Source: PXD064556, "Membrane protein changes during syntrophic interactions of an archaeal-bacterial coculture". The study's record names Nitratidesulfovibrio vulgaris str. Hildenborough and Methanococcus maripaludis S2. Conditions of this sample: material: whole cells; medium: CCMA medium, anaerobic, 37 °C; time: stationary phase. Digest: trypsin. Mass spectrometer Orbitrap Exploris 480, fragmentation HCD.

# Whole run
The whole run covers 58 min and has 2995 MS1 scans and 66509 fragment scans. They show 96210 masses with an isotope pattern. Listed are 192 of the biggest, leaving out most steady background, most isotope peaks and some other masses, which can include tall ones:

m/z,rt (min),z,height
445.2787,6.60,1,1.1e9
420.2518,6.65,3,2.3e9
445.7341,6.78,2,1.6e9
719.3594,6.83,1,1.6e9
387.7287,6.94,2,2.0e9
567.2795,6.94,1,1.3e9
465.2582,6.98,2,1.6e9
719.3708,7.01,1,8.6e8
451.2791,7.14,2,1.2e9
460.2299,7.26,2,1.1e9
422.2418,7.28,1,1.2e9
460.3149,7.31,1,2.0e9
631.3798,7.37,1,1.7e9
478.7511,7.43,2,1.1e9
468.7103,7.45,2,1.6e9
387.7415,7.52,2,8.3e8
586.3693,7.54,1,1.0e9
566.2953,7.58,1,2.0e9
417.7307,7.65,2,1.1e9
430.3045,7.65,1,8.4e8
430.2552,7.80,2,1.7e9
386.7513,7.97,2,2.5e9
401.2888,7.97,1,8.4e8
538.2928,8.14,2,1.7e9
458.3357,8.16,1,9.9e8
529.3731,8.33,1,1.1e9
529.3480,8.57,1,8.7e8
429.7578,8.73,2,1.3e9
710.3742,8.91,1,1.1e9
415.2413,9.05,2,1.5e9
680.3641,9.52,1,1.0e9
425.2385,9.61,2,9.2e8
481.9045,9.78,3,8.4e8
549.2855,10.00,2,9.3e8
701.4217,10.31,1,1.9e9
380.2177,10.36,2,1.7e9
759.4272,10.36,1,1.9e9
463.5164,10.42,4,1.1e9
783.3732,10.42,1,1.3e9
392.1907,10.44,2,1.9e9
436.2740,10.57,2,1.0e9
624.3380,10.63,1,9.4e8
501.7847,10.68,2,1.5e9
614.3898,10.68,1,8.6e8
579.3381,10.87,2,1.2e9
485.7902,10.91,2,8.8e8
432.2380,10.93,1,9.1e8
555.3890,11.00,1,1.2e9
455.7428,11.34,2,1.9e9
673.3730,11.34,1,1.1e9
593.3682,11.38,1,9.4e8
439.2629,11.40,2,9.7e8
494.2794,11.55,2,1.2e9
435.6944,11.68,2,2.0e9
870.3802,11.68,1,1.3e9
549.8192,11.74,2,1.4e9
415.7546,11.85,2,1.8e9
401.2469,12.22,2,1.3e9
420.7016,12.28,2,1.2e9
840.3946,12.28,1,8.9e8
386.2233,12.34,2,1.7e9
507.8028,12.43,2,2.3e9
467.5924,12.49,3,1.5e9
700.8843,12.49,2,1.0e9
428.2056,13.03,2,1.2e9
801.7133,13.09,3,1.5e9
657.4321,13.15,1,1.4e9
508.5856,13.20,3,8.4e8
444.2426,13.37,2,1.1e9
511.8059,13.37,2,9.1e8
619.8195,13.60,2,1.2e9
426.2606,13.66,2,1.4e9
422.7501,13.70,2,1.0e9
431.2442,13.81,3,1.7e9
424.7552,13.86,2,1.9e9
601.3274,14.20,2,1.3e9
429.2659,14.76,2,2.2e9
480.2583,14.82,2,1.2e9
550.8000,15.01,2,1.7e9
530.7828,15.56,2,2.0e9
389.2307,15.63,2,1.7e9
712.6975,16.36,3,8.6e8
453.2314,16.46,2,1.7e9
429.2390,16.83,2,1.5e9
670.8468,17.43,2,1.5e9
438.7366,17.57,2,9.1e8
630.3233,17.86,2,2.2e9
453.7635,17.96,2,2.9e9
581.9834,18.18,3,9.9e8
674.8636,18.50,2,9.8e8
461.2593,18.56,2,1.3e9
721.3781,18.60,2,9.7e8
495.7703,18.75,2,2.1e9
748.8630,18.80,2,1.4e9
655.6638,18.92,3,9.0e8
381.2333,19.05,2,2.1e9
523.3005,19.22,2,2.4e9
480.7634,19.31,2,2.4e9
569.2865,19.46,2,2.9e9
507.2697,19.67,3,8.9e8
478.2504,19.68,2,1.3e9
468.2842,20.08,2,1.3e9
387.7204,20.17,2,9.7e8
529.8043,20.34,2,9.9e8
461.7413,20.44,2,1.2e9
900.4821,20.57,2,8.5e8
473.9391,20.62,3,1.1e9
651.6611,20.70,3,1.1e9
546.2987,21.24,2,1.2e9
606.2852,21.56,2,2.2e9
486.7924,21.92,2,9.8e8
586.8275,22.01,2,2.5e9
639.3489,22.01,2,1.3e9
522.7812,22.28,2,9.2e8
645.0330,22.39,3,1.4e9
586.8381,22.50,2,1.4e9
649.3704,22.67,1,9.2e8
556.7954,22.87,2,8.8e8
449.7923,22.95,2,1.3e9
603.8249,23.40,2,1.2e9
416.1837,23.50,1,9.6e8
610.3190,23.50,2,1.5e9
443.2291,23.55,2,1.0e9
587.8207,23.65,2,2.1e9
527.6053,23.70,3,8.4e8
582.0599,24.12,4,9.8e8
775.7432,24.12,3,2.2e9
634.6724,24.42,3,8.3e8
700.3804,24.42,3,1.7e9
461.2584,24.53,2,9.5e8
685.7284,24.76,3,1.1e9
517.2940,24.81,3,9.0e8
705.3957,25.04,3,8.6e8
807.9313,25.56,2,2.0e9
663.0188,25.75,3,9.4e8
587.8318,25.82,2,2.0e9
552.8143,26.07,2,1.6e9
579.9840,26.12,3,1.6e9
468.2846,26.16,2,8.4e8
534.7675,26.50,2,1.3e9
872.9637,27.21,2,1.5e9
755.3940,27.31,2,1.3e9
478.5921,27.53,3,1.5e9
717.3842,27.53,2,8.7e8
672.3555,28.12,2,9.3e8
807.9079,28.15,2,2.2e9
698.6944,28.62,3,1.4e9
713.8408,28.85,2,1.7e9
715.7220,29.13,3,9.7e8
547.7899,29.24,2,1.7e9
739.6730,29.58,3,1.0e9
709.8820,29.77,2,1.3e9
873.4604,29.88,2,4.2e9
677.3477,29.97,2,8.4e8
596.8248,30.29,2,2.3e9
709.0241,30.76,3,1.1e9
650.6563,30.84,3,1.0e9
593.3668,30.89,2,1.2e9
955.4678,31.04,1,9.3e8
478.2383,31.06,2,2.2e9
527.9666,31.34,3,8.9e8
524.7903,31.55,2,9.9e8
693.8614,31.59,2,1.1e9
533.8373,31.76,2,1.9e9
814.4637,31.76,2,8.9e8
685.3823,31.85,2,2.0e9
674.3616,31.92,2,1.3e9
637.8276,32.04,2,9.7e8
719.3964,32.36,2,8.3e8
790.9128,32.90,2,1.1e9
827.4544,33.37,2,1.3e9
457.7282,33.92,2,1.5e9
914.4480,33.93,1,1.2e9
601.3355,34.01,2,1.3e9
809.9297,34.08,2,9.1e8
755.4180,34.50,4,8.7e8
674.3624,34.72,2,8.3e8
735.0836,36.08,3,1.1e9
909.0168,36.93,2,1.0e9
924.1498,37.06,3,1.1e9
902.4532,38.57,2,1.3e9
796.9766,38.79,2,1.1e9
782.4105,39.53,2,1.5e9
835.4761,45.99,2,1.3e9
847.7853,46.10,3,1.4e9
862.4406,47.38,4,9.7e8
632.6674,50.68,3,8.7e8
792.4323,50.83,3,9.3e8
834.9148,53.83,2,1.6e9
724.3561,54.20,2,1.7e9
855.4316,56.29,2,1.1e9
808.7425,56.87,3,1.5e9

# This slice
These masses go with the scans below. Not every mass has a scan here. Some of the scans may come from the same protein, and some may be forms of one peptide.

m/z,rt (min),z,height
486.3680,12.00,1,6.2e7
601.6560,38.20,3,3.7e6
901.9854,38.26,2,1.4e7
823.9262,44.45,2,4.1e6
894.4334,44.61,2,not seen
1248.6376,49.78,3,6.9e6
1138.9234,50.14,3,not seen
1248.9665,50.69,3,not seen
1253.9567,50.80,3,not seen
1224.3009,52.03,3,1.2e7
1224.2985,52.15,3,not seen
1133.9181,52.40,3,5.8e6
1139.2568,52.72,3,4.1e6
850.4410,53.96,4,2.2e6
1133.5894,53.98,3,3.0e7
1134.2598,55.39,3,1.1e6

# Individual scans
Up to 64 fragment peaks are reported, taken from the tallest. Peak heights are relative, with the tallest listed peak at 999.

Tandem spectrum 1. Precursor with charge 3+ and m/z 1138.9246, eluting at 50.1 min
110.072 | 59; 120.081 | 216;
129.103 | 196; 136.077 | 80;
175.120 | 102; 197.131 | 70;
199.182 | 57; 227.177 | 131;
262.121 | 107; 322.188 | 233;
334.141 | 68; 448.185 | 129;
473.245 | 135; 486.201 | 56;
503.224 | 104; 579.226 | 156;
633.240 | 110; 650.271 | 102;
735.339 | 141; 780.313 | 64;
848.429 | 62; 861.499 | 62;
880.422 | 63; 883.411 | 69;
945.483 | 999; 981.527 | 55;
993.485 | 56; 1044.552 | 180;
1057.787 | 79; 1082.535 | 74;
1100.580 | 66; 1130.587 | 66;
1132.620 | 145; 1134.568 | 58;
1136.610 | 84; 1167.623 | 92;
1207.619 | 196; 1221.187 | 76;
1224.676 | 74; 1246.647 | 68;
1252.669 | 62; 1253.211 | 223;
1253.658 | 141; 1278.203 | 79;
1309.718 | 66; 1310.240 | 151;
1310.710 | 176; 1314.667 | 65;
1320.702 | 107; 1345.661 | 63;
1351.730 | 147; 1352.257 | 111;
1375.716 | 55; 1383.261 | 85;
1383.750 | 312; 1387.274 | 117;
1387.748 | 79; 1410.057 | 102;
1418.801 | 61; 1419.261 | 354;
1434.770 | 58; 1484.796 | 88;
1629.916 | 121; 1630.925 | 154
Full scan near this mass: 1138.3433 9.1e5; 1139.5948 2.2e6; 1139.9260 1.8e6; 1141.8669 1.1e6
Peak identities: y1+ +R 175.12 | y2+ +F 322.19 | y7+ 735.34 | y8+ +I 848.43 | y9+ +P 945.48 | y9++ 473.25 | y10+ +V 1044.55 | y11+ +Y 1207.62 | y12+ +L 1320.70 | y15+ +PVL 1629.92 | y18++ +GM[+15.9949]K 981.53 | y22++ 1167.62 | y25++ +NGL 1309.72 | y26++ +F 1383.26 | b3+ +ADF 334.14 | b4+ +N 448.19 | b5+ +M 579.23 | b6+ +A 650.27 | b6-NH3+ 633.24 | b7-NH3+ 780.31 | internal PV 197.13 | internal LL-CO 199.18 | internal LL 227.18 | internal FN 262.12 | imm. F 120.08 | imm. Y 136.08 | y15+ isotope 1630.93
Putative IDs:
* ADFNMAFNGLASTLGM[+15.9949]KPVLLYVPIGGPSDFR (prob. 0.99)
From: Elongation factor G (DVU_0881, Q72DP8, Nitratidesulfovibrio vulgaris)

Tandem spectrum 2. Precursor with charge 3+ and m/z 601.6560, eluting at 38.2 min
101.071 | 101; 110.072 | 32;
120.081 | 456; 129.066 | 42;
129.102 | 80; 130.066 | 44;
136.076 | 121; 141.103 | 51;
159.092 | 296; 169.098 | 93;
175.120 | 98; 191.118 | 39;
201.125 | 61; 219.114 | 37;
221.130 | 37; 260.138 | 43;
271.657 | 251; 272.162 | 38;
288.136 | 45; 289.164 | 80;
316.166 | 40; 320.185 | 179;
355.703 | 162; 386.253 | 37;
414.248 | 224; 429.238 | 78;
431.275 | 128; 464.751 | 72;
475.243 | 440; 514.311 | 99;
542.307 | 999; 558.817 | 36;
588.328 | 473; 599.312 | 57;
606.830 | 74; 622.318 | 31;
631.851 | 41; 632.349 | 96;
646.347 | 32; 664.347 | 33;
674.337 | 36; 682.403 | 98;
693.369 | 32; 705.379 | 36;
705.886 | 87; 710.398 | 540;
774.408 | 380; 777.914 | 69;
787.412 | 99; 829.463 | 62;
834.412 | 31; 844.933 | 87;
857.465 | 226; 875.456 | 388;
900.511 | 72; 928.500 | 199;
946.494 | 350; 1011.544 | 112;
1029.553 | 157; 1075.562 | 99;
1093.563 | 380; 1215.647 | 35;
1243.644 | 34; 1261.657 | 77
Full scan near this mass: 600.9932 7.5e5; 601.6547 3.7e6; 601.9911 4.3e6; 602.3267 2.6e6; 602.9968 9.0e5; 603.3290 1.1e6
Peak identities: y1+ +R 175.12 | y2+ +N 289.16 | y3+ +W 475.24 | y4+ +L 588.33 | y5+ +W 774.41 | y6+ +T 875.46 | y7+ +A 946.49 | y8+ +F 1093.56 | y10+ +PA 1261.66 | b4+ 414.25 | b5+ +Q 542.31 | b5++ 271.66 | b6++ +P 320.19 | b7+ +A 710.40 | b7++ 355.70 | b8+ +F 857.47 | b8++ 429.24 | b9+ +A 928.50 | b9++ 464.75 | b10+ +T 1029.55 | y8-H2O+ 1075.56 | y10-H2O+ 1243.64 | b7-NH3+ 693.37 | b10-H2O+ 1011.54 | b11-H2O++ 599.31 | a4+ 386.25 | a5+ 514.31 | a7+ 682.40 | a9+ 900.51 | internal PA-CO 141.10 | internal PA 169.10 | internal AF-CO 191.12 | internal SI 201.13 | internal AF 219.11 | internal TW-CO 260.14 | internal TW 288.14 | internal PAF 316.17 | internal PAFATW 674.34 | imm. Q 101.07 | imm. F 120.08 | imm. W 159.09
Putative IDs:
* RGSIQPAFATWLWNR (prob. 0.99)
From: Elongation factor G (DVU_0881, Q72DP8, Nitratidesulfovibrio vulgaris)

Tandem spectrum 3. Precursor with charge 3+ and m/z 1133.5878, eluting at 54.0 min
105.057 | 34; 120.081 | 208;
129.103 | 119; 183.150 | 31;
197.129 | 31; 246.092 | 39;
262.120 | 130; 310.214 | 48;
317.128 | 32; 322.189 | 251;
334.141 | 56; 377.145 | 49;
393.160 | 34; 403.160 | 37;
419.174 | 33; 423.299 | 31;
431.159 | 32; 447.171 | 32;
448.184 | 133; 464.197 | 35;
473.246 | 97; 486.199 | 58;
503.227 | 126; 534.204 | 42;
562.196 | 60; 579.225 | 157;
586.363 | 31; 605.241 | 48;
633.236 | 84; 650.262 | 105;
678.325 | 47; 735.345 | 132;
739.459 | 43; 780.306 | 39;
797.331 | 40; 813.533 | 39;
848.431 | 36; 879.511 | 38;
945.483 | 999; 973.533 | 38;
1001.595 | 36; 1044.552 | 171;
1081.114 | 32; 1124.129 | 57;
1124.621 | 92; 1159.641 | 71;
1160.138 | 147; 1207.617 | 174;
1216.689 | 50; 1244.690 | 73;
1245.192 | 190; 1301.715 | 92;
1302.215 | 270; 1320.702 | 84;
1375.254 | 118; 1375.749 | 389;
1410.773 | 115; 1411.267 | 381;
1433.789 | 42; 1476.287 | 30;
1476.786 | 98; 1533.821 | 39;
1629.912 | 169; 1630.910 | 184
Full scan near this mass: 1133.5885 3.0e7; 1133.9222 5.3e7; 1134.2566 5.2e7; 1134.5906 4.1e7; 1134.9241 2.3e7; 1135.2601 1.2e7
Relative to scan 1, the neutral mass is about 16.01 Da lighter. Shared peaks include that scan's y7+, y8+, y9+, y9++, y10+, y11+, y12+ and y15+. Shifted by that mass, divided by the ion's charge: that scan's y18++ to 973.53, y22++ to 1159.64, y25++ to 1301.72, y26++ to 1375.25.
Peak identities: y2+ +FR 322.19 | y6+ 678.33 | y7+ +G 735.35 | y8+ +I 848.43 | y9+ +P 945.48 | y9++ 473.25 | y10+ +V 1044.55 | y11+ +Y 1207.62 | y12+ +L 1320.70 | y13+ +L 1433.79 | y15+ +PV 1629.91 | y16++ +K 879.51 | y18++ +GM 973.53 | y21++ +STL 1124.13 | y22++ +A 1159.64 | y24++ +GL 1244.69 | y25++ +N 1301.72 | y26++ +F 1375.25 | y27++ +A 1410.77 | y28++ +M 1476.29 | b3+ +ADF 334.14 | b4+ +N 448.18 | b5+ +M 579.23 | b6+ +A 650.26 | b7+ +F 797.33 | b4-NH3+ 431.16 | b5-NH3+ 562.20 | b6-NH3+ 633.24 | b7-NH3+ 780.31 | internal PV 197.13 | internal NM 246.09 | internal FN 262.12 | internal PVL 310.21 | internal NMA 317.13 | internal DFN 377.15 | internal FNM 393.16 | internal PVLL 423.30 | internal FNMA 464.20 | internal PVLLY 586.36 | imm. F 120.08 | y22++ isotope 1160.14 | y24++ isotope 1245.19 | y25++ isotope 1302.22 | y28++ isotope 1476.79 | y15+ isotope 1630.91
Putative IDs:
* ADFNMAFNGLASTLGMKPVLLYVPIGGPSDFR (prob. 0.99)
From: Elongation factor G (DVU_0881, Q72DP8, Nitratidesulfovibrio vulgaris)

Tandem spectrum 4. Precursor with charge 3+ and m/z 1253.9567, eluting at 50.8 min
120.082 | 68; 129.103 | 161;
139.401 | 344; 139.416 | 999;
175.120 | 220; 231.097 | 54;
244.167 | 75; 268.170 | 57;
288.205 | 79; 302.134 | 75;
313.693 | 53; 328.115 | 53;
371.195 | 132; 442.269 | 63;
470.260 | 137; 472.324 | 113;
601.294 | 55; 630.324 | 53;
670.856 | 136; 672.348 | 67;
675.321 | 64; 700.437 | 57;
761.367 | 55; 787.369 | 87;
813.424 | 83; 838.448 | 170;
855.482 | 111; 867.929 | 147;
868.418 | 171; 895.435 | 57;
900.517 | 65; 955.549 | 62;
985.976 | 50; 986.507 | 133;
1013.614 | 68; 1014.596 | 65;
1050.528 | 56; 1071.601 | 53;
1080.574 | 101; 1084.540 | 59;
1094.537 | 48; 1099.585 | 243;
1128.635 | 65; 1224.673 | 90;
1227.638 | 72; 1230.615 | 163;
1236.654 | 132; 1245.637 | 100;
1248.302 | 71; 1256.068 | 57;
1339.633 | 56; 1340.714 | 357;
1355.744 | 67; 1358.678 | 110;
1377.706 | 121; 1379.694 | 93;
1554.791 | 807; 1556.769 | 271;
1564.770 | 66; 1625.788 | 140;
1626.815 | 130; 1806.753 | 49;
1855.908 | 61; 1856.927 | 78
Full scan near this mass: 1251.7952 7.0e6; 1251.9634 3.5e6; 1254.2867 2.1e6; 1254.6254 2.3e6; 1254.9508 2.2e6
Peak identities: y1+ +R 175.12 | y2+ +L 288.21 | y4+ +AI 472.32 | y6+ +EV 700.44 | y8+ +AE 900.52 | y9+ +L 1013.61 | y10+ +D 1128.64 | y12+ +PD 1340.71 | y12++ 670.86 | b4+ 371.20 | b5+ +V 470.26 | b6+ +M 601.29 | b7+ +A 672.35 | b8+ +D 787.37 | b10+ +KA 986.51 | b11+ +L 1099.59 | b12+ +M 1230.62 | b13+ +F 1377.71 | b17++ 867.93 | b22-H2O++ 1094.54 | a2+ 129.10 | a5+ 442.27 | internal TEA 302.13 | internal PDD 328.12 | imm. F 120.08
Putative IDs:
* GVVDVMADKALMFGENGAVTEAP[+15.9949]VPDDLAEEVAILR selected as M+2 (prob. 0.65)
* GVVDVMADKALM[+15.9949]FGEN[+0.9840]GAVTEAPVPDDLAEEVAILR selected as M+1 (prob. 0.20)
From: Elongation factor G (DVU_0881, Q72DP8, Nitratidesulfovibrio vulgaris)

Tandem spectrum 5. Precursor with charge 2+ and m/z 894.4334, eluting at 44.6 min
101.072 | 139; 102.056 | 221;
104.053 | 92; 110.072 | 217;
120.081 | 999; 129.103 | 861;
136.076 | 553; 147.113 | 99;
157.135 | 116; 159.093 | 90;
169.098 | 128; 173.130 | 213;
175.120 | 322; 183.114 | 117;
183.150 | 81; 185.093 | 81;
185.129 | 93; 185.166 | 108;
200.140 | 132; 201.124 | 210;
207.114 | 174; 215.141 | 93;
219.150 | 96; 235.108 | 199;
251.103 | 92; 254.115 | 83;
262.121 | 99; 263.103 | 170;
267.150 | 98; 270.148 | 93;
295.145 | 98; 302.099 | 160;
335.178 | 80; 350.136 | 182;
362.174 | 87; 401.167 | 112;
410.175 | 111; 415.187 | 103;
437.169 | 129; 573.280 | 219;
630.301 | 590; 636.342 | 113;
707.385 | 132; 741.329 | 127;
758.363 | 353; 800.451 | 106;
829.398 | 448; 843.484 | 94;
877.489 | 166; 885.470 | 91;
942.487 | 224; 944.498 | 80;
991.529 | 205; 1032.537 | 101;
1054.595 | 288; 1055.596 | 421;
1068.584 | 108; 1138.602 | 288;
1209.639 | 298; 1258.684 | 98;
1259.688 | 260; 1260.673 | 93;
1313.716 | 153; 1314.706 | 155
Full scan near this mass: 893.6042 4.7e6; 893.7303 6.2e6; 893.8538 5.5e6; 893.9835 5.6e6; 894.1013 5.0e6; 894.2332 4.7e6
Peak identities: y1+ +K 147.11 | y3+ +GM 335.18 | y6+ +STL 636.34 | y7+ +A 707.39 | y9+ +GL 877.49 | y10+ +N 991.53 | y11+ +F 1138.60 | y12+ +A 1209.64 | y1-H2O+ 129.10 | imm. M 104.05 | imm. F 120.08
Putative IDs:
* ADFNMAFNGLASTLGMK (prob. 0.95)
From: Elongation factor G (DVU_0881, Q72DP8, Nitratidesulfovibrio vulgaris)

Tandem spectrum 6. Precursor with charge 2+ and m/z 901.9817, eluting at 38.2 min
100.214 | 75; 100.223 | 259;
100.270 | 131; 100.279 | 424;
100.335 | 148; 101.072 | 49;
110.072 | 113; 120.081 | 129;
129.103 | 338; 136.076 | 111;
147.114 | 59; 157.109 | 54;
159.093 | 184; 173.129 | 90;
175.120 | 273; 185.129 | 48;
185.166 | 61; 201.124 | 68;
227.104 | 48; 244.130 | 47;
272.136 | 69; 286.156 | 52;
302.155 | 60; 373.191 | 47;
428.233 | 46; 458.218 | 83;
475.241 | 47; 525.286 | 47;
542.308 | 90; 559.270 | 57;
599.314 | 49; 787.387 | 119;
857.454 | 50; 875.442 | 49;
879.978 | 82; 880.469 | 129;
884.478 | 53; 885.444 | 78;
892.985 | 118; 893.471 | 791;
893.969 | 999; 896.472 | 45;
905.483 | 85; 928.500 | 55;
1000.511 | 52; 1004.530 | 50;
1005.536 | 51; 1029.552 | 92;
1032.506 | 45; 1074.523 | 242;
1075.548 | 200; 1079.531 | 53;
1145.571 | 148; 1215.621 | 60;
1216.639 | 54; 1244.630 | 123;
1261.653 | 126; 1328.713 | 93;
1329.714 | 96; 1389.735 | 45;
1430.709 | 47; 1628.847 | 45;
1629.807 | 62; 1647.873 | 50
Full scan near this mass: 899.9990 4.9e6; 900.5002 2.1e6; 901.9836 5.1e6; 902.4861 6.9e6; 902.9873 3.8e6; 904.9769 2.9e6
Same neutral mass as scan 2, at another charge and at about the same time. Recurring here: scan 2's b5+, b8+, b9+, b10+, y1+, y3+, y6+ and y10+.
Peak identities: y1+ +R 175.12 | y3+ +WN 475.24 | y6+ +TWL 875.44 | y10+ 1261.65 | b5+ 542.31 | b8+ +PAF 857.45 | b9+ +A 928.50 | b10+ +T 1029.55 | b11+ +W 1215.62 | b12+ +L 1328.71 | b14+ +WN 1628.85 | y1-H2O+ 157.11 | y2-NH3+ 272.14 | y3-NH3+ 458.22 | y8-H2O+ 1075.55 | y10-NH3+ 1244.63 | y14-NH3+ 1629.81 | b5-NH3+ 525.29 | b11-H2O++ 599.31 | parent-H2O++ 892.99 | parent-NH3++ 893.47 | imm. Q 101.07 | imm. F 120.08 | imm. W 159.09 | parent-NH3++ isotope 893.97 | b12+ isotope 1329.71
Putative IDs:
* RGSIQPAFATWLWNR (prob. 0.99)
From: Elongation factor G (DVU_0881, Q72DP8, Nitratidesulfovibrio vulgaris)

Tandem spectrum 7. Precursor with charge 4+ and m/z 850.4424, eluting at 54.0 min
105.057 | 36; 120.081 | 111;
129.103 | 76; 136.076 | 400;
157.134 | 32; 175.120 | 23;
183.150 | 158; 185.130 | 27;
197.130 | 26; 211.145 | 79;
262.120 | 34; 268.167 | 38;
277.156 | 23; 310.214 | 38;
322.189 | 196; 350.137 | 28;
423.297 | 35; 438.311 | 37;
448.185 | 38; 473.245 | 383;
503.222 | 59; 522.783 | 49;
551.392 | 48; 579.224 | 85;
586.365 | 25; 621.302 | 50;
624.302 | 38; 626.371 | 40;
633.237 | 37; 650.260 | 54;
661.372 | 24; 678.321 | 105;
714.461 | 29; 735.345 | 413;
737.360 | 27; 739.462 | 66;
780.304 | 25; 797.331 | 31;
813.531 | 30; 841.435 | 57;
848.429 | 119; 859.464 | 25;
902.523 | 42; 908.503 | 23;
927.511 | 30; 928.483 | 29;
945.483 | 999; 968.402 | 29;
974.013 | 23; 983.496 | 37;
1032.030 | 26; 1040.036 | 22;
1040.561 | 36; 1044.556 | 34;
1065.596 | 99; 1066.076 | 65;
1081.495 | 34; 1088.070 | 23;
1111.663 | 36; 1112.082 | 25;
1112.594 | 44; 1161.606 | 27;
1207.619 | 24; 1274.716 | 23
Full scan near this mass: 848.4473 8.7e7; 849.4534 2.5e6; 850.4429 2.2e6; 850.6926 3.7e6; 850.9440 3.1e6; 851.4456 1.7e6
The same neutral mass as scan 3, in a different charge state and at about the same time. Shared peaks include scan 3's y2+, y6+, y7+, y8+, y9+, y9++, y10+ and y11+.
Peak identities: y1+ +R 175.12 | y2+ +F 322.19 | y5+ +PSD 621.30 | y6+ +G 678.32 | y7+ +G 735.35 | y8+ +I 848.43 | y9+ +P 945.48 | y9++ 473.25 | y10+ +V 1044.56 | y10++ 522.78 | y11+ +Y 1207.62 | b4+ 448.19 | b5+ +M 579.22 | b6+ +A 650.26 | b7+ +F 797.33 | b9+ +NG 968.40 | b10+ +L 1081.50 | b19++ 983.50 | b20++ +L 1040.04 | b6-NH3+ 633.24 | b7-NH3+ 780.30 | b21-NH3++ 1088.07 | internal LA-CO 157.13 | internal PI-CO 183.15 | internal LA 185.13 | internal PV 197.13 | internal PI 211.15 | internal FN 262.12 | internal PIG 268.17 | internal LY 277.16 | internal PVL 310.21 | internal SDF 350.14 | internal PVLL 423.30 | internal KPVL 438.31 | internal PVLLY 586.37 | imm. F 120.08 | imm. Y 136.08
Putative IDs:
* ADFNMAFNGLASTLGMKPVLLYVPIGGPSDFR (prob. 0.99)
From: Elongation factor G (DVU_0881, Q72DP8, Nitratidesulfovibrio vulgaris)

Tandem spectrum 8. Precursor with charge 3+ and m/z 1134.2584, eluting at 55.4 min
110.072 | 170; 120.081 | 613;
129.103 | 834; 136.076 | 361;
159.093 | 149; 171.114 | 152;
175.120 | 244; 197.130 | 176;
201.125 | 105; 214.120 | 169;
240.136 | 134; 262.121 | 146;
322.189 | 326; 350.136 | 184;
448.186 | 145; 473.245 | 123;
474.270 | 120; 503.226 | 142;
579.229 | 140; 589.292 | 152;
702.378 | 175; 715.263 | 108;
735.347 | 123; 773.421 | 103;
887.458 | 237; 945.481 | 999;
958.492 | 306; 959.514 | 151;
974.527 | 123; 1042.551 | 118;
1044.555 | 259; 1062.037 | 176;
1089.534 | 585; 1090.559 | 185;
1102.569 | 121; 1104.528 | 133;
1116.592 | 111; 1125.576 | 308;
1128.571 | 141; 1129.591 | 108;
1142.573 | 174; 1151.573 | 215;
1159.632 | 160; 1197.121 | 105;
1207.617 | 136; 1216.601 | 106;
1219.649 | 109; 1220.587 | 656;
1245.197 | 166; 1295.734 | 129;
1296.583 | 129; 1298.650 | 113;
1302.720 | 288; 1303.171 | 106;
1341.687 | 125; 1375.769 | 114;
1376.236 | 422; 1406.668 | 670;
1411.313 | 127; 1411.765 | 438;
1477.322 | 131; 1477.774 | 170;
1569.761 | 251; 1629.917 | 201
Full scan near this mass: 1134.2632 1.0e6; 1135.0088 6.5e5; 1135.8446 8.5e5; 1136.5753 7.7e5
Peak identities: y1+ +R 175.12 | y2+ +F 322.19 | y7+ 735.35 | y9+ +PI 945.48 | y9++ 473.25 | y10+ +V 1044.56 | y11+ +Y 1207.62 | y15+ 1629.92 | y22++ 1159.63 | b4+ 448.19 | b5+ +M 579.23 | internal SDF 350.14 | imm. F 120.08 | imm. Y 136.08
Putative IDs:
* ADFNMAFNGLASTLGMKPVLLYVPIGGPSDFR selected as M+2 (prob. 0.65)
* ADFNMAFN[+0.9840]GLASTLGMKPVLLYVPIGGPSDFR selected as M+1 (prob. 0.20)
Either deamidation, or the instrument picked a heavier isotope.
From: Elongation factor G (DVU_0881, Q72DP8, Nitratidesulfovibrio vulgaris)

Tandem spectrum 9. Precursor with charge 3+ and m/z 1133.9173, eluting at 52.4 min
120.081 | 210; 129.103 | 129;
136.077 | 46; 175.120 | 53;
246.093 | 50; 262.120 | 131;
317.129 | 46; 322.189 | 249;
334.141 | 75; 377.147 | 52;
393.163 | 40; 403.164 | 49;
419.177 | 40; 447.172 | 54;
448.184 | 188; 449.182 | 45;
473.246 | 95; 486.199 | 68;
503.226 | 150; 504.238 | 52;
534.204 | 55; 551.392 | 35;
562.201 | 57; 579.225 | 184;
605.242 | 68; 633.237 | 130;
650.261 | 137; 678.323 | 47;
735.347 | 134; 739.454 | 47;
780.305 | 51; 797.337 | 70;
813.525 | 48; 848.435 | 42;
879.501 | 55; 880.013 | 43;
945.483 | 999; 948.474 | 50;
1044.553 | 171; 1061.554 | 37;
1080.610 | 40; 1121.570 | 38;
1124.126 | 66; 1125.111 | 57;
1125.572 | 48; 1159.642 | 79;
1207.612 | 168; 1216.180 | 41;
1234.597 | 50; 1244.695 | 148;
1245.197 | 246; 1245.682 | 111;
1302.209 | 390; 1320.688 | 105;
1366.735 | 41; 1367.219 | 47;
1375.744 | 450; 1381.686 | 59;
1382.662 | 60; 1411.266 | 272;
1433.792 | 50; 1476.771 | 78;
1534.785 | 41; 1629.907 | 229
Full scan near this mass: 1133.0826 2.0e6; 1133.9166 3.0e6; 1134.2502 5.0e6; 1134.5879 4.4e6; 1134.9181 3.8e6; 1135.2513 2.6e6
Compared with scan 3, the neutral mass is about 0.99 Da heavier. The peaks in common include scan 3's y11+, y12+, y13+, y15+, y16++, y21++, y22++ and y24++. Shifted by that mass, divided by the ion's charge: that scan's y25++ to 1302.21, y26++ to 1375.74, y27++ to 1411.27, y28++ to 1476.77.
Peak identities: y1+ +R 175.12 | y2+ +F 322.19 | y6+ 678.32 | y7+ +G 735.35 | y8+ +I 848.44 | y9+ +P 945.48 | y9++ 473.25 | y10+ +V 1044.55 | y11+ +Y 1207.61 | y12+ +L 1320.69 | y13+ +L 1433.79 | y15+ +PV 1629.91 | y16++ +K 879.50 | y20++ 1080.61 | y21++ +S 1124.13 | y22++ +A 1159.64 | y23++ +L 1216.18 | y24++ +G 1244.70 | y25++ +N[+0.9840] 1302.21 | y26++ +F 1375.74 | y27++ +A 1411.27 | y28++ +M 1476.77 | b3+ +ADF 334.14 | b4+ +N 448.18 | b5+ +M 579.23 | b6+ +A 650.26 | b7+ +F 797.34 | y26-H2O++ 1366.74 | y26-NH3++ 1367.22 | b5-NH3+ 562.20 | b6-NH3+ 633.24 | b7-NH3+ 780.31 | internal NM 246.09 | internal FN 262.12 | internal NMA 317.13 | internal DFN 377.15 | internal FNM 393.16 | imm. F 120.08 | imm. Y 136.08 | y24++ isotope 1245.20
Putative IDs:
* ADFNMAFN[+0.9840]GLASTLGMKPVLLYVPIGGPSDFR (prob. 0.98)
From: Elongation factor G (DVU_0881, Q72DP8, Nitratidesulfovibrio vulgaris)

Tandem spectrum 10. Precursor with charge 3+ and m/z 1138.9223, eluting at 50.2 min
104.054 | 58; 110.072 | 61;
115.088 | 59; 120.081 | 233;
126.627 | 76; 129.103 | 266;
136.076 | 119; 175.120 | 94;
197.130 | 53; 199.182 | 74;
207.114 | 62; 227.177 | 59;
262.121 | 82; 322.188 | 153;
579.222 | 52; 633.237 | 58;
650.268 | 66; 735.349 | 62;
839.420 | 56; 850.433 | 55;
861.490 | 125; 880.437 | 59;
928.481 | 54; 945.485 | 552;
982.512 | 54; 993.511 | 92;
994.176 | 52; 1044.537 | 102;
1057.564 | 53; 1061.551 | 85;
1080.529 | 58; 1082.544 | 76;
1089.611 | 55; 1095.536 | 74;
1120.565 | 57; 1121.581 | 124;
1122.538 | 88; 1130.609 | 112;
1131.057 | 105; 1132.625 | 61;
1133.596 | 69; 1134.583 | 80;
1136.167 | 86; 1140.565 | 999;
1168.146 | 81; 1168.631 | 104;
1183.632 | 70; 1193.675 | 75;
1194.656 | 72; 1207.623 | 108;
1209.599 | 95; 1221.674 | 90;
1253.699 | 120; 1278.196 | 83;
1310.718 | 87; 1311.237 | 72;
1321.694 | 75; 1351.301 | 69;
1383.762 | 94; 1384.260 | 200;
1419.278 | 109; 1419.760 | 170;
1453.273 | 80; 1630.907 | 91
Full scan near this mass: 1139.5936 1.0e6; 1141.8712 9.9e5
The same precursor as scan 1 and at about the same time. The peaks in common include that scan's b5+, b6+, y1+, y2+, y7+, y9+, y10+ and y11+.
Peak identities: y1+ +R 175.12 | y2+ +F 322.19 | y7+ 735.35 | y9+ +PI 945.49 | y10+ +V 1044.54 | y11+ +Y 1207.62 | b5+ 579.22 | b6+ +A 650.27 | b6-NH3+ 633.24 | b21-H2O++ 1095.54 | imm. M 104.05 | imm. F 120.08 | imm. Y 136.08
Putative IDs:
* ADFNMAFNGLASTLGM[+15.9949]KPVLLYVPIGGPSDFR (prob. 0.90)
From: Elongation factor G (DVU_0881, Q72DP8, Nitratidesulfovibrio vulgaris)

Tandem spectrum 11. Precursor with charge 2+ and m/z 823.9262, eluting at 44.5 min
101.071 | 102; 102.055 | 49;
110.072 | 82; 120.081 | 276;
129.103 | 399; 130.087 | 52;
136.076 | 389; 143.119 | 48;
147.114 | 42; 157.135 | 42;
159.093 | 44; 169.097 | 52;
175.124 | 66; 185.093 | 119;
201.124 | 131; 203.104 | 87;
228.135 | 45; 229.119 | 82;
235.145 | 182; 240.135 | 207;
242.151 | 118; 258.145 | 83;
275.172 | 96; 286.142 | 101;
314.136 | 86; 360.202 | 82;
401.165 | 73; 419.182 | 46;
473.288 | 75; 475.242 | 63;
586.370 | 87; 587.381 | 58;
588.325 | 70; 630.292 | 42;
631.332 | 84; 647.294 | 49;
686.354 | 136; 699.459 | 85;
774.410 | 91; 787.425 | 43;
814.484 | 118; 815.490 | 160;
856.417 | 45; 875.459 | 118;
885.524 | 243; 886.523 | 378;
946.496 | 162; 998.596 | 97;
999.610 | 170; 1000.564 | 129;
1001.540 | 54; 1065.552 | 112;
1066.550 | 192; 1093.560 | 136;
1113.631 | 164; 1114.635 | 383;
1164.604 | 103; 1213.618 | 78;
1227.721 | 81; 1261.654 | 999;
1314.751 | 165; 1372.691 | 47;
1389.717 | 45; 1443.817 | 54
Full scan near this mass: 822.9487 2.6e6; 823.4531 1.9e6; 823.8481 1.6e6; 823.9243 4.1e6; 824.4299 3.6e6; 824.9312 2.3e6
Against scan 2, the neutral mass is about 156.11 Da lighter. Shared peaks include scan 2's y3+, y4+, y5+, y6+, y7+, y8+ and y10+. Shifted by that mass: scan 2's b4+ to 258.15 (b3+ here).
Peak identities: y3+ +WNR 475.24 | y4+ +L 588.33 | y5+ +W 774.41 | y6+ +T 875.46 | y7+ +A 946.50 | y8+ +F 1093.56 | y9+ +A 1164.60 | y10+ +P 1261.65 | y10++ 631.33 | y11+ +Q 1389.72 | b3+ +GSI 258.15 | y11-NH3+ 1372.69 | y11-H2O++ 686.35 | b3-H2O+ 240.14 | b9-NH3+ 856.42 | imm. Q 101.07 | imm. F 120.08 | imm. W 159.09
Putative IDs:
* GSIQPAFATWLWNR (prob. 0.99)
From: Elongation factor G (DVU_0881, Q72DP8, Nitratidesulfovibrio vulgaris)

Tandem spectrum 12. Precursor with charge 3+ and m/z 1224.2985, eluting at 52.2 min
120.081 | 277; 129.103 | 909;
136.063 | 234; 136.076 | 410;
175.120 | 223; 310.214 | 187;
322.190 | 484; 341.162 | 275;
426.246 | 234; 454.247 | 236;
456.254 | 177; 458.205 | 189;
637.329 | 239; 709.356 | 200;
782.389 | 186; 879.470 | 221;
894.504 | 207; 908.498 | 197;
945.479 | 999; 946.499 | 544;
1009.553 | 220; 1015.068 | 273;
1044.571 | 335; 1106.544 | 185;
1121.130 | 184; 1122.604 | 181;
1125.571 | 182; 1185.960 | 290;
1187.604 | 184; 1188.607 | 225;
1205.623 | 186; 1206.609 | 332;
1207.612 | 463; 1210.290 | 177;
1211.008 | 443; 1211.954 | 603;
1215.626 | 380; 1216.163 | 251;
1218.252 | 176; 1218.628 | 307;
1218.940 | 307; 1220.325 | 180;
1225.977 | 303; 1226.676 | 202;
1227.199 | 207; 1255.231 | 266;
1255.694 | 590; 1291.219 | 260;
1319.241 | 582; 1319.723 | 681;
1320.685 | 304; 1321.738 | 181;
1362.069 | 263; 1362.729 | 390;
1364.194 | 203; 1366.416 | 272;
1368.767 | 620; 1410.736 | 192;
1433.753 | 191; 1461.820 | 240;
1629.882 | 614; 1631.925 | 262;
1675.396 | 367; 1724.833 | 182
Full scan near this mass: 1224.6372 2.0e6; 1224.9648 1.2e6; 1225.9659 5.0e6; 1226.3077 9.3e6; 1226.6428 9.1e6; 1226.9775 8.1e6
Peak identities: y1+ +R 175.12 | y2+ +F 322.19 | y9+ 945.48 | y11+ +YV 1207.61 | y12+ +L 1320.69 | y13+ +L 1433.75 | y15+ +PV 1629.88 | y23++ 1216.16 | y27++ 1410.74 | b4+ 458.21 | b16+ 1724.83 | internal PVL 310.21 | imm. F 120.08 | imm. Y 136.08
Putative IDs:
* DRADFNMAFNGLASTLGMKPVLLYVPIGGPSDFR selected as M+1 (prob. 0.65)
* DRADFNMAFN[+0.9840]GLASTLGMKPVLLYVPIGGPSDFR (prob. 0.25)
Either deamidation, or the instrument picked a heavier isotope.
From: Elongation factor G (DVU_0881, Q72DP8, Nitratidesulfovibrio vulgaris)

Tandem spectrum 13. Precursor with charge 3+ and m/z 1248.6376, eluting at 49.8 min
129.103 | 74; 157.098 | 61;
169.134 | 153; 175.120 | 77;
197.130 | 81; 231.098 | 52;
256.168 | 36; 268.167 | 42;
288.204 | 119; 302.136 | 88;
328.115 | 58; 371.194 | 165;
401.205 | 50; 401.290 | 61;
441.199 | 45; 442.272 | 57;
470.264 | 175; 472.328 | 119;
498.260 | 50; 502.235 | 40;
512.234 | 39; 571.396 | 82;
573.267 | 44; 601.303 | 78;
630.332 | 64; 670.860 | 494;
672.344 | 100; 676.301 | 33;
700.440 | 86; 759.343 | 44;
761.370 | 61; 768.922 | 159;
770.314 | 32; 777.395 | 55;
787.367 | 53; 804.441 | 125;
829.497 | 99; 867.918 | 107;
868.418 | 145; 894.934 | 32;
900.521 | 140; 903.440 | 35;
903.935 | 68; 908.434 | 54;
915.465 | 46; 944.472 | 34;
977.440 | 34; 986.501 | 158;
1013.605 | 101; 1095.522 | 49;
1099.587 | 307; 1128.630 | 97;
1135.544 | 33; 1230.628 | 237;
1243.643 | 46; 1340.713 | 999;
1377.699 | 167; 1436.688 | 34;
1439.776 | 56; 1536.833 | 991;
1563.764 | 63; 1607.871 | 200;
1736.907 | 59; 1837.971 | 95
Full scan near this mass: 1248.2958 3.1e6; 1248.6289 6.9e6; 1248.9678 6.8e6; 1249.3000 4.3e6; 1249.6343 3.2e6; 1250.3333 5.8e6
Peak identities: y1+ +R 175.12 | y2+ +L 288.20 | y3+ +I 401.29 | y4+ +A 472.33 | y5+ +V 571.40 | y6+ +E 700.44 | y8+ +AE 900.52 | y9+ +L 1013.61 | y10+ +D 1128.63 | y12+ +PD 1340.71 | y12++ 670.86 | y13+ +V 1439.78 | y14+ +P 1536.83 | y14++ 768.92 | y15+ +A 1607.87 | y15++ 804.44 | y16+ +E 1736.91 | y17+ +T 1837.97 | b2+ +GV 157.10 | b3+ +V 256.17 | b4+ +D 371.19 | b5+ +V 470.26 | b6+ +M 601.30 | b7+ +A 672.34 | b8+ +D 787.37 | b9+ +K 915.47 | b10+ +A 986.50 | b11+ +L 1099.59 | b12+ +M 1230.63 | b13+ +F 1377.70 | b15+ +GE 1563.76 | b17++ +NG 867.92 | b18++ +A 903.44 | a2+ 129.10 | internal PV-CO 169.13 | internal PV 197.13 | internal TE 231.10 | internal APV 268.17 | internal TEA 302.14 | internal PDD 328.12 | internal AVTE 401.21 | internal PDDL 441.20 | b17++ isotope 868.42 | b18++ isotope 903.94
Putative IDs:
* GVVDVMADKALMFGENGAVTEAPVPDDLAEEVAILR selected as M+2 (prob. 0.85)
* GVVDVMADKALMFGEN[+0.9840]GAVTEAPVPDDLAEEVAILR selected as M+1 (prob. 0.15)
Either deamidation, or the instrument picked a heavier isotope.
From: Elongation factor G (DVU_0881, Q72DP8, Nitratidesulfovibrio vulgaris)

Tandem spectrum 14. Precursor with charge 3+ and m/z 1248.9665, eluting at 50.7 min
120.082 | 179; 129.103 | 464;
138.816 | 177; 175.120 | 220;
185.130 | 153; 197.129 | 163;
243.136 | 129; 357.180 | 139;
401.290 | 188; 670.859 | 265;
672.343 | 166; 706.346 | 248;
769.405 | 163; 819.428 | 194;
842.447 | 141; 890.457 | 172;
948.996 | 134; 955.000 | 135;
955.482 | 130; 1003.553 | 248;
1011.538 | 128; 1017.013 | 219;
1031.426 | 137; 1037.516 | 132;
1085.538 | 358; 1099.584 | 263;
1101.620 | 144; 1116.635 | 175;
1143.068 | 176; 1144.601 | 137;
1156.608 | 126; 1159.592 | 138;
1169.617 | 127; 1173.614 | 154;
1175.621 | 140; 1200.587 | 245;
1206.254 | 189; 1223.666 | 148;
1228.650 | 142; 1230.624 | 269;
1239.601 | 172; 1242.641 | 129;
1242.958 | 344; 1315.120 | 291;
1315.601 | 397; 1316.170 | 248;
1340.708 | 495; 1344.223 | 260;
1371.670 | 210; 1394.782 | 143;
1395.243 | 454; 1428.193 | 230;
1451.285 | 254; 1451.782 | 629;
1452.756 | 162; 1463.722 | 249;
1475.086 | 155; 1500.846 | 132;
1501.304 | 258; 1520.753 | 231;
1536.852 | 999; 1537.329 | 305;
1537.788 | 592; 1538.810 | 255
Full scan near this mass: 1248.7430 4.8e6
Peak identities: y1+ +R 175.12 | y3+ +IL 401.29 | y12+ 1340.71 | y12++ 670.86 | y14+ +PV 1536.85 | b7+ 672.34 | b11+ 1099.58 | b12+ +M 1230.62 | a2+ 129.10 | imm. F 120.08
Putative IDs:
* GVVDVMADKALMFGEN[+0.9840]GAVTEAPVPDDLAEEVAILR selected as M+2 (prob. 0.55)
From: Elongation factor G (DVU_0881, Q72DP8, Nitratidesulfovibrio vulgaris), if the peptide is right

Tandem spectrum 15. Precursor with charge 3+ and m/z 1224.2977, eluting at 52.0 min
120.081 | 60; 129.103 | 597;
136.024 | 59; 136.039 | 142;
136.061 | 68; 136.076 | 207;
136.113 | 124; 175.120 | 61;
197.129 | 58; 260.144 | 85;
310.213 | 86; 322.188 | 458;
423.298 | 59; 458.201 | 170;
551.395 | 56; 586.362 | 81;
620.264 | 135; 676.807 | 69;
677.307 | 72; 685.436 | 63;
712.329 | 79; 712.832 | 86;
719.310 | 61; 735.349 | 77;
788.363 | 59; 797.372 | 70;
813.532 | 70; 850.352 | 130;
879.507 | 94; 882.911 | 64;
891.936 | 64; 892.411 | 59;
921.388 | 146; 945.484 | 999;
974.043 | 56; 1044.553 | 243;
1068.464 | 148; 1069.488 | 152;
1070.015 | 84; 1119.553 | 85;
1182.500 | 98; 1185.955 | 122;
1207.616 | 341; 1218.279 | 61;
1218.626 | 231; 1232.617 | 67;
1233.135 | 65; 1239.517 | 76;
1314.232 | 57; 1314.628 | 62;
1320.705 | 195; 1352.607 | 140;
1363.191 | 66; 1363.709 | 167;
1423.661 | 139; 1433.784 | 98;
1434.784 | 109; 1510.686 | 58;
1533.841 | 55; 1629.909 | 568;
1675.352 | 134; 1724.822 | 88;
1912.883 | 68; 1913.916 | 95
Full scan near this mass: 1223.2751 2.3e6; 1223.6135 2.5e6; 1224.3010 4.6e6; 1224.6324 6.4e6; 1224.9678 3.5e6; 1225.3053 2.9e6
Peak identities: y1+ +R 175.12 | y2+ +F 322.19 | y7+ 735.35 | y9+ +PI 945.48 | y10+ +V 1044.55 | y11+ +Y 1207.62 | y12+ +L 1320.71 | y13+ +L 1433.78 | y15+ +PV 1629.91 | y16++ +K 879.51 | b4+ 458.20 | b6+ +FN 719.31 | b7+ +M 850.35 | b8+ +A 921.39 | b9+ +F 1068.46 | b10+ +N 1182.50 | b11+ +G 1239.52 | b11++ 620.26 | b12+ +L 1352.61 | b12++ 676.81 | b13+ +A 1423.66 | b13++ 712.33 | b14+ +S 1510.69 | b16+ +TL 1724.82 | b18+ +GM 1912.88 | b25++ 1363.19 | b15-H2O++ 797.37 | b17-NH3++ 882.91 | parent-NH3+++ 1218.28 | internal PV 197.13 | internal MK 260.14 | internal PVL 310.21 | internal PVLL 423.30 | internal PVLLY 586.36 | internal PVLLYV 685.44 | imm. F 120.08 | imm. Y 136.08 | b12++ isotope 677.31 | b13++ isotope 712.83 | y13+ isotope 1434.78
Putative IDs:
* DRADFNMAFNGLASTLGMKPVLLYVPIGGPSDFR selected as M+1 (prob. 0.99)
From: Elongation factor G (DVU_0881, Q72DP8, Nitratidesulfovibrio vulgaris)

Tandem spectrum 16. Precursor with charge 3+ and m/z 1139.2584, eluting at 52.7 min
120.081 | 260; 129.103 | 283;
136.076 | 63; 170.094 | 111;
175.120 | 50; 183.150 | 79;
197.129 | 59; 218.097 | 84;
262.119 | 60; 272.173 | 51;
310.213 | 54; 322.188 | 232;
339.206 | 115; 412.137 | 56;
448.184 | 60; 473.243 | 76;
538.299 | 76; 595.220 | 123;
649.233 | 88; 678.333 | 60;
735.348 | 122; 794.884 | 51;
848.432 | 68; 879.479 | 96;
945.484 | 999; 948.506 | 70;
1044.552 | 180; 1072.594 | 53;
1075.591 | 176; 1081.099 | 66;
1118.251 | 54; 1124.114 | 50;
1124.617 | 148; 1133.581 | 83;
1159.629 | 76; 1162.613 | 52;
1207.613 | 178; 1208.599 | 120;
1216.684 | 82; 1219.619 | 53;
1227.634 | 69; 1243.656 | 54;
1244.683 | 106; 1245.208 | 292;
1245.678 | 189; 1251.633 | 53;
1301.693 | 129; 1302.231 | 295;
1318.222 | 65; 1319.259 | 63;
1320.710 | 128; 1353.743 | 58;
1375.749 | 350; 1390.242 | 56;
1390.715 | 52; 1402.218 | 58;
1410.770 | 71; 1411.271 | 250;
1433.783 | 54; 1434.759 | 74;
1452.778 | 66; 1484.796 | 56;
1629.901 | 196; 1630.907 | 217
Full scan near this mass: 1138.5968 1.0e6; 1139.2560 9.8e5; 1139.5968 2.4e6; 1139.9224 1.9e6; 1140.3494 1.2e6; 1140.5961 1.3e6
Peak identities: y1+ +R 175.12 | y2+ +F 322.19 | y6+ 678.33 | y7+ +G 735.35 | y8+ +I 848.43 | y9+ +P 945.48 | y9++ 473.24 | y10+ +V 1044.55 | y11+ +Y 1207.61 | y12+ +L 1320.71 | y13+ +L 1433.78 | y15+ +PV 1629.90 | y21++ 1124.11 | y22++ +A 1159.63 | y24++ +GL 1244.68 | y25++ +N 1301.69 | y27++ +AF 1410.77 | b4+ 448.18 | b5+ +M[+15.9949] 595.22 | b6-NH3+ 649.23 | internal PV 197.13 | internal FN 262.12 | internal PVL 310.21 | imm. F 120.08 | imm. Y 136.08 | y21++ isotope 1124.62 | y27++ isotope 1411.27 | y15+ isotope 1630.91
Putative IDs:
* ADFNM[+15.9949]AFNGLASTLGMKPVLLYVPIGGPSDFR selected as M+1 (prob. 0.70)
* ADFNM[+15.9949]AFN[+0.9840]GLASTLGMKPVLLYVPIGGPSDFR (prob. 0.25)
Either deamidation, or the instrument picked a heavier isotope.
From: Elongation factor G (DVU_0881, Q72DP8, Nitratidesulfovibrio vulgaris)

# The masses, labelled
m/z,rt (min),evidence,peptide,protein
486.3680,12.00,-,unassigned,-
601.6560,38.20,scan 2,RGSIQPAFATWLWNR,Elongation factor G (Q72DP8)
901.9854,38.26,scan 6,RGSIQPAFATWLWNR,Elongation factor G (Q72DP8)
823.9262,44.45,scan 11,GSIQPAFATWLWNR,Elongation factor G (Q72DP8)
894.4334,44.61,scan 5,ADFNMAFNGLASTLGMK,Elongation factor G (Q72DP8)
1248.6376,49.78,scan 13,GVVDVMADKALMFGENGAVTEAPVPDDLAEEVAILR selected as M+2,Elongation factor G (Q72DP8)
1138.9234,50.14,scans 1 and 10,ADFNMAFNGLASTLGM[+15.9949]KPVLLYVPIGGPSDFR,Elongation factor G (Q72DP8)
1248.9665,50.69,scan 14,GVVDVMADKALMFGEN[+0.9840]GAVTEAPVPDDLAEEVAILR selected as M+2 (uncertain),"Elongation factor G (Q72DP8), if the peptide is right"
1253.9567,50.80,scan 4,GVVDVMADKALMFGENGAVTEAP[+15.9949]VPDDLAEEVAILR selected as M+2 (modification uncertain),Elongation factor G (Q72DP8)
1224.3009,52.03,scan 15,DRADFNMAFNGLASTLGMKPVLLYVPIGGPSDFR selected as M+1,Elongation factor G (Q72DP8)
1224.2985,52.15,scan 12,DRADFNMAFNGLASTLGMKPVLLYVPIGGPSDFR selected as M+1 (uncertain),Elongation factor G (Q72DP8)
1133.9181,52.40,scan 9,ADFNMAFN[+0.9840]GLASTLGMKPVLLYVPIGGPSDFR,Elongation factor G (Q72DP8)
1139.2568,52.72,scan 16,ADFNM[+15.9949]AFNGLASTLGMKPVLLYVPIGGPSDFR selected as M+1 (uncertain),Elongation factor G (Q72DP8)
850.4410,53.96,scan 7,ADFNMAFNGLASTLGMKPVLLYVPIGGPSDFR,Elongation factor G (Q72DP8)
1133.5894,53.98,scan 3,ADFNMAFNGLASTLGMKPVLLYVPIGGPSDFR,Elongation factor G (Q72DP8)
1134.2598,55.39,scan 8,ADFNMAFNGLASTLGMKPVLLYVPIGGPSDFR selected as M+2 (uncertain),Elongation factor G (Q72DP8)

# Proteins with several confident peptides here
- Scans 1, 2, 3, 4, 5, 6, 7, 8, 9, 10, 11, 12, 13, 15 and 16: 6 peptides of Elongation factor G (DVU_0881, Q72DP8, Nitratidesulfovibrio vulgaris). These scans cover residues 58-72 and 138-207 of its 688 residues. Scan 14 may belong here too.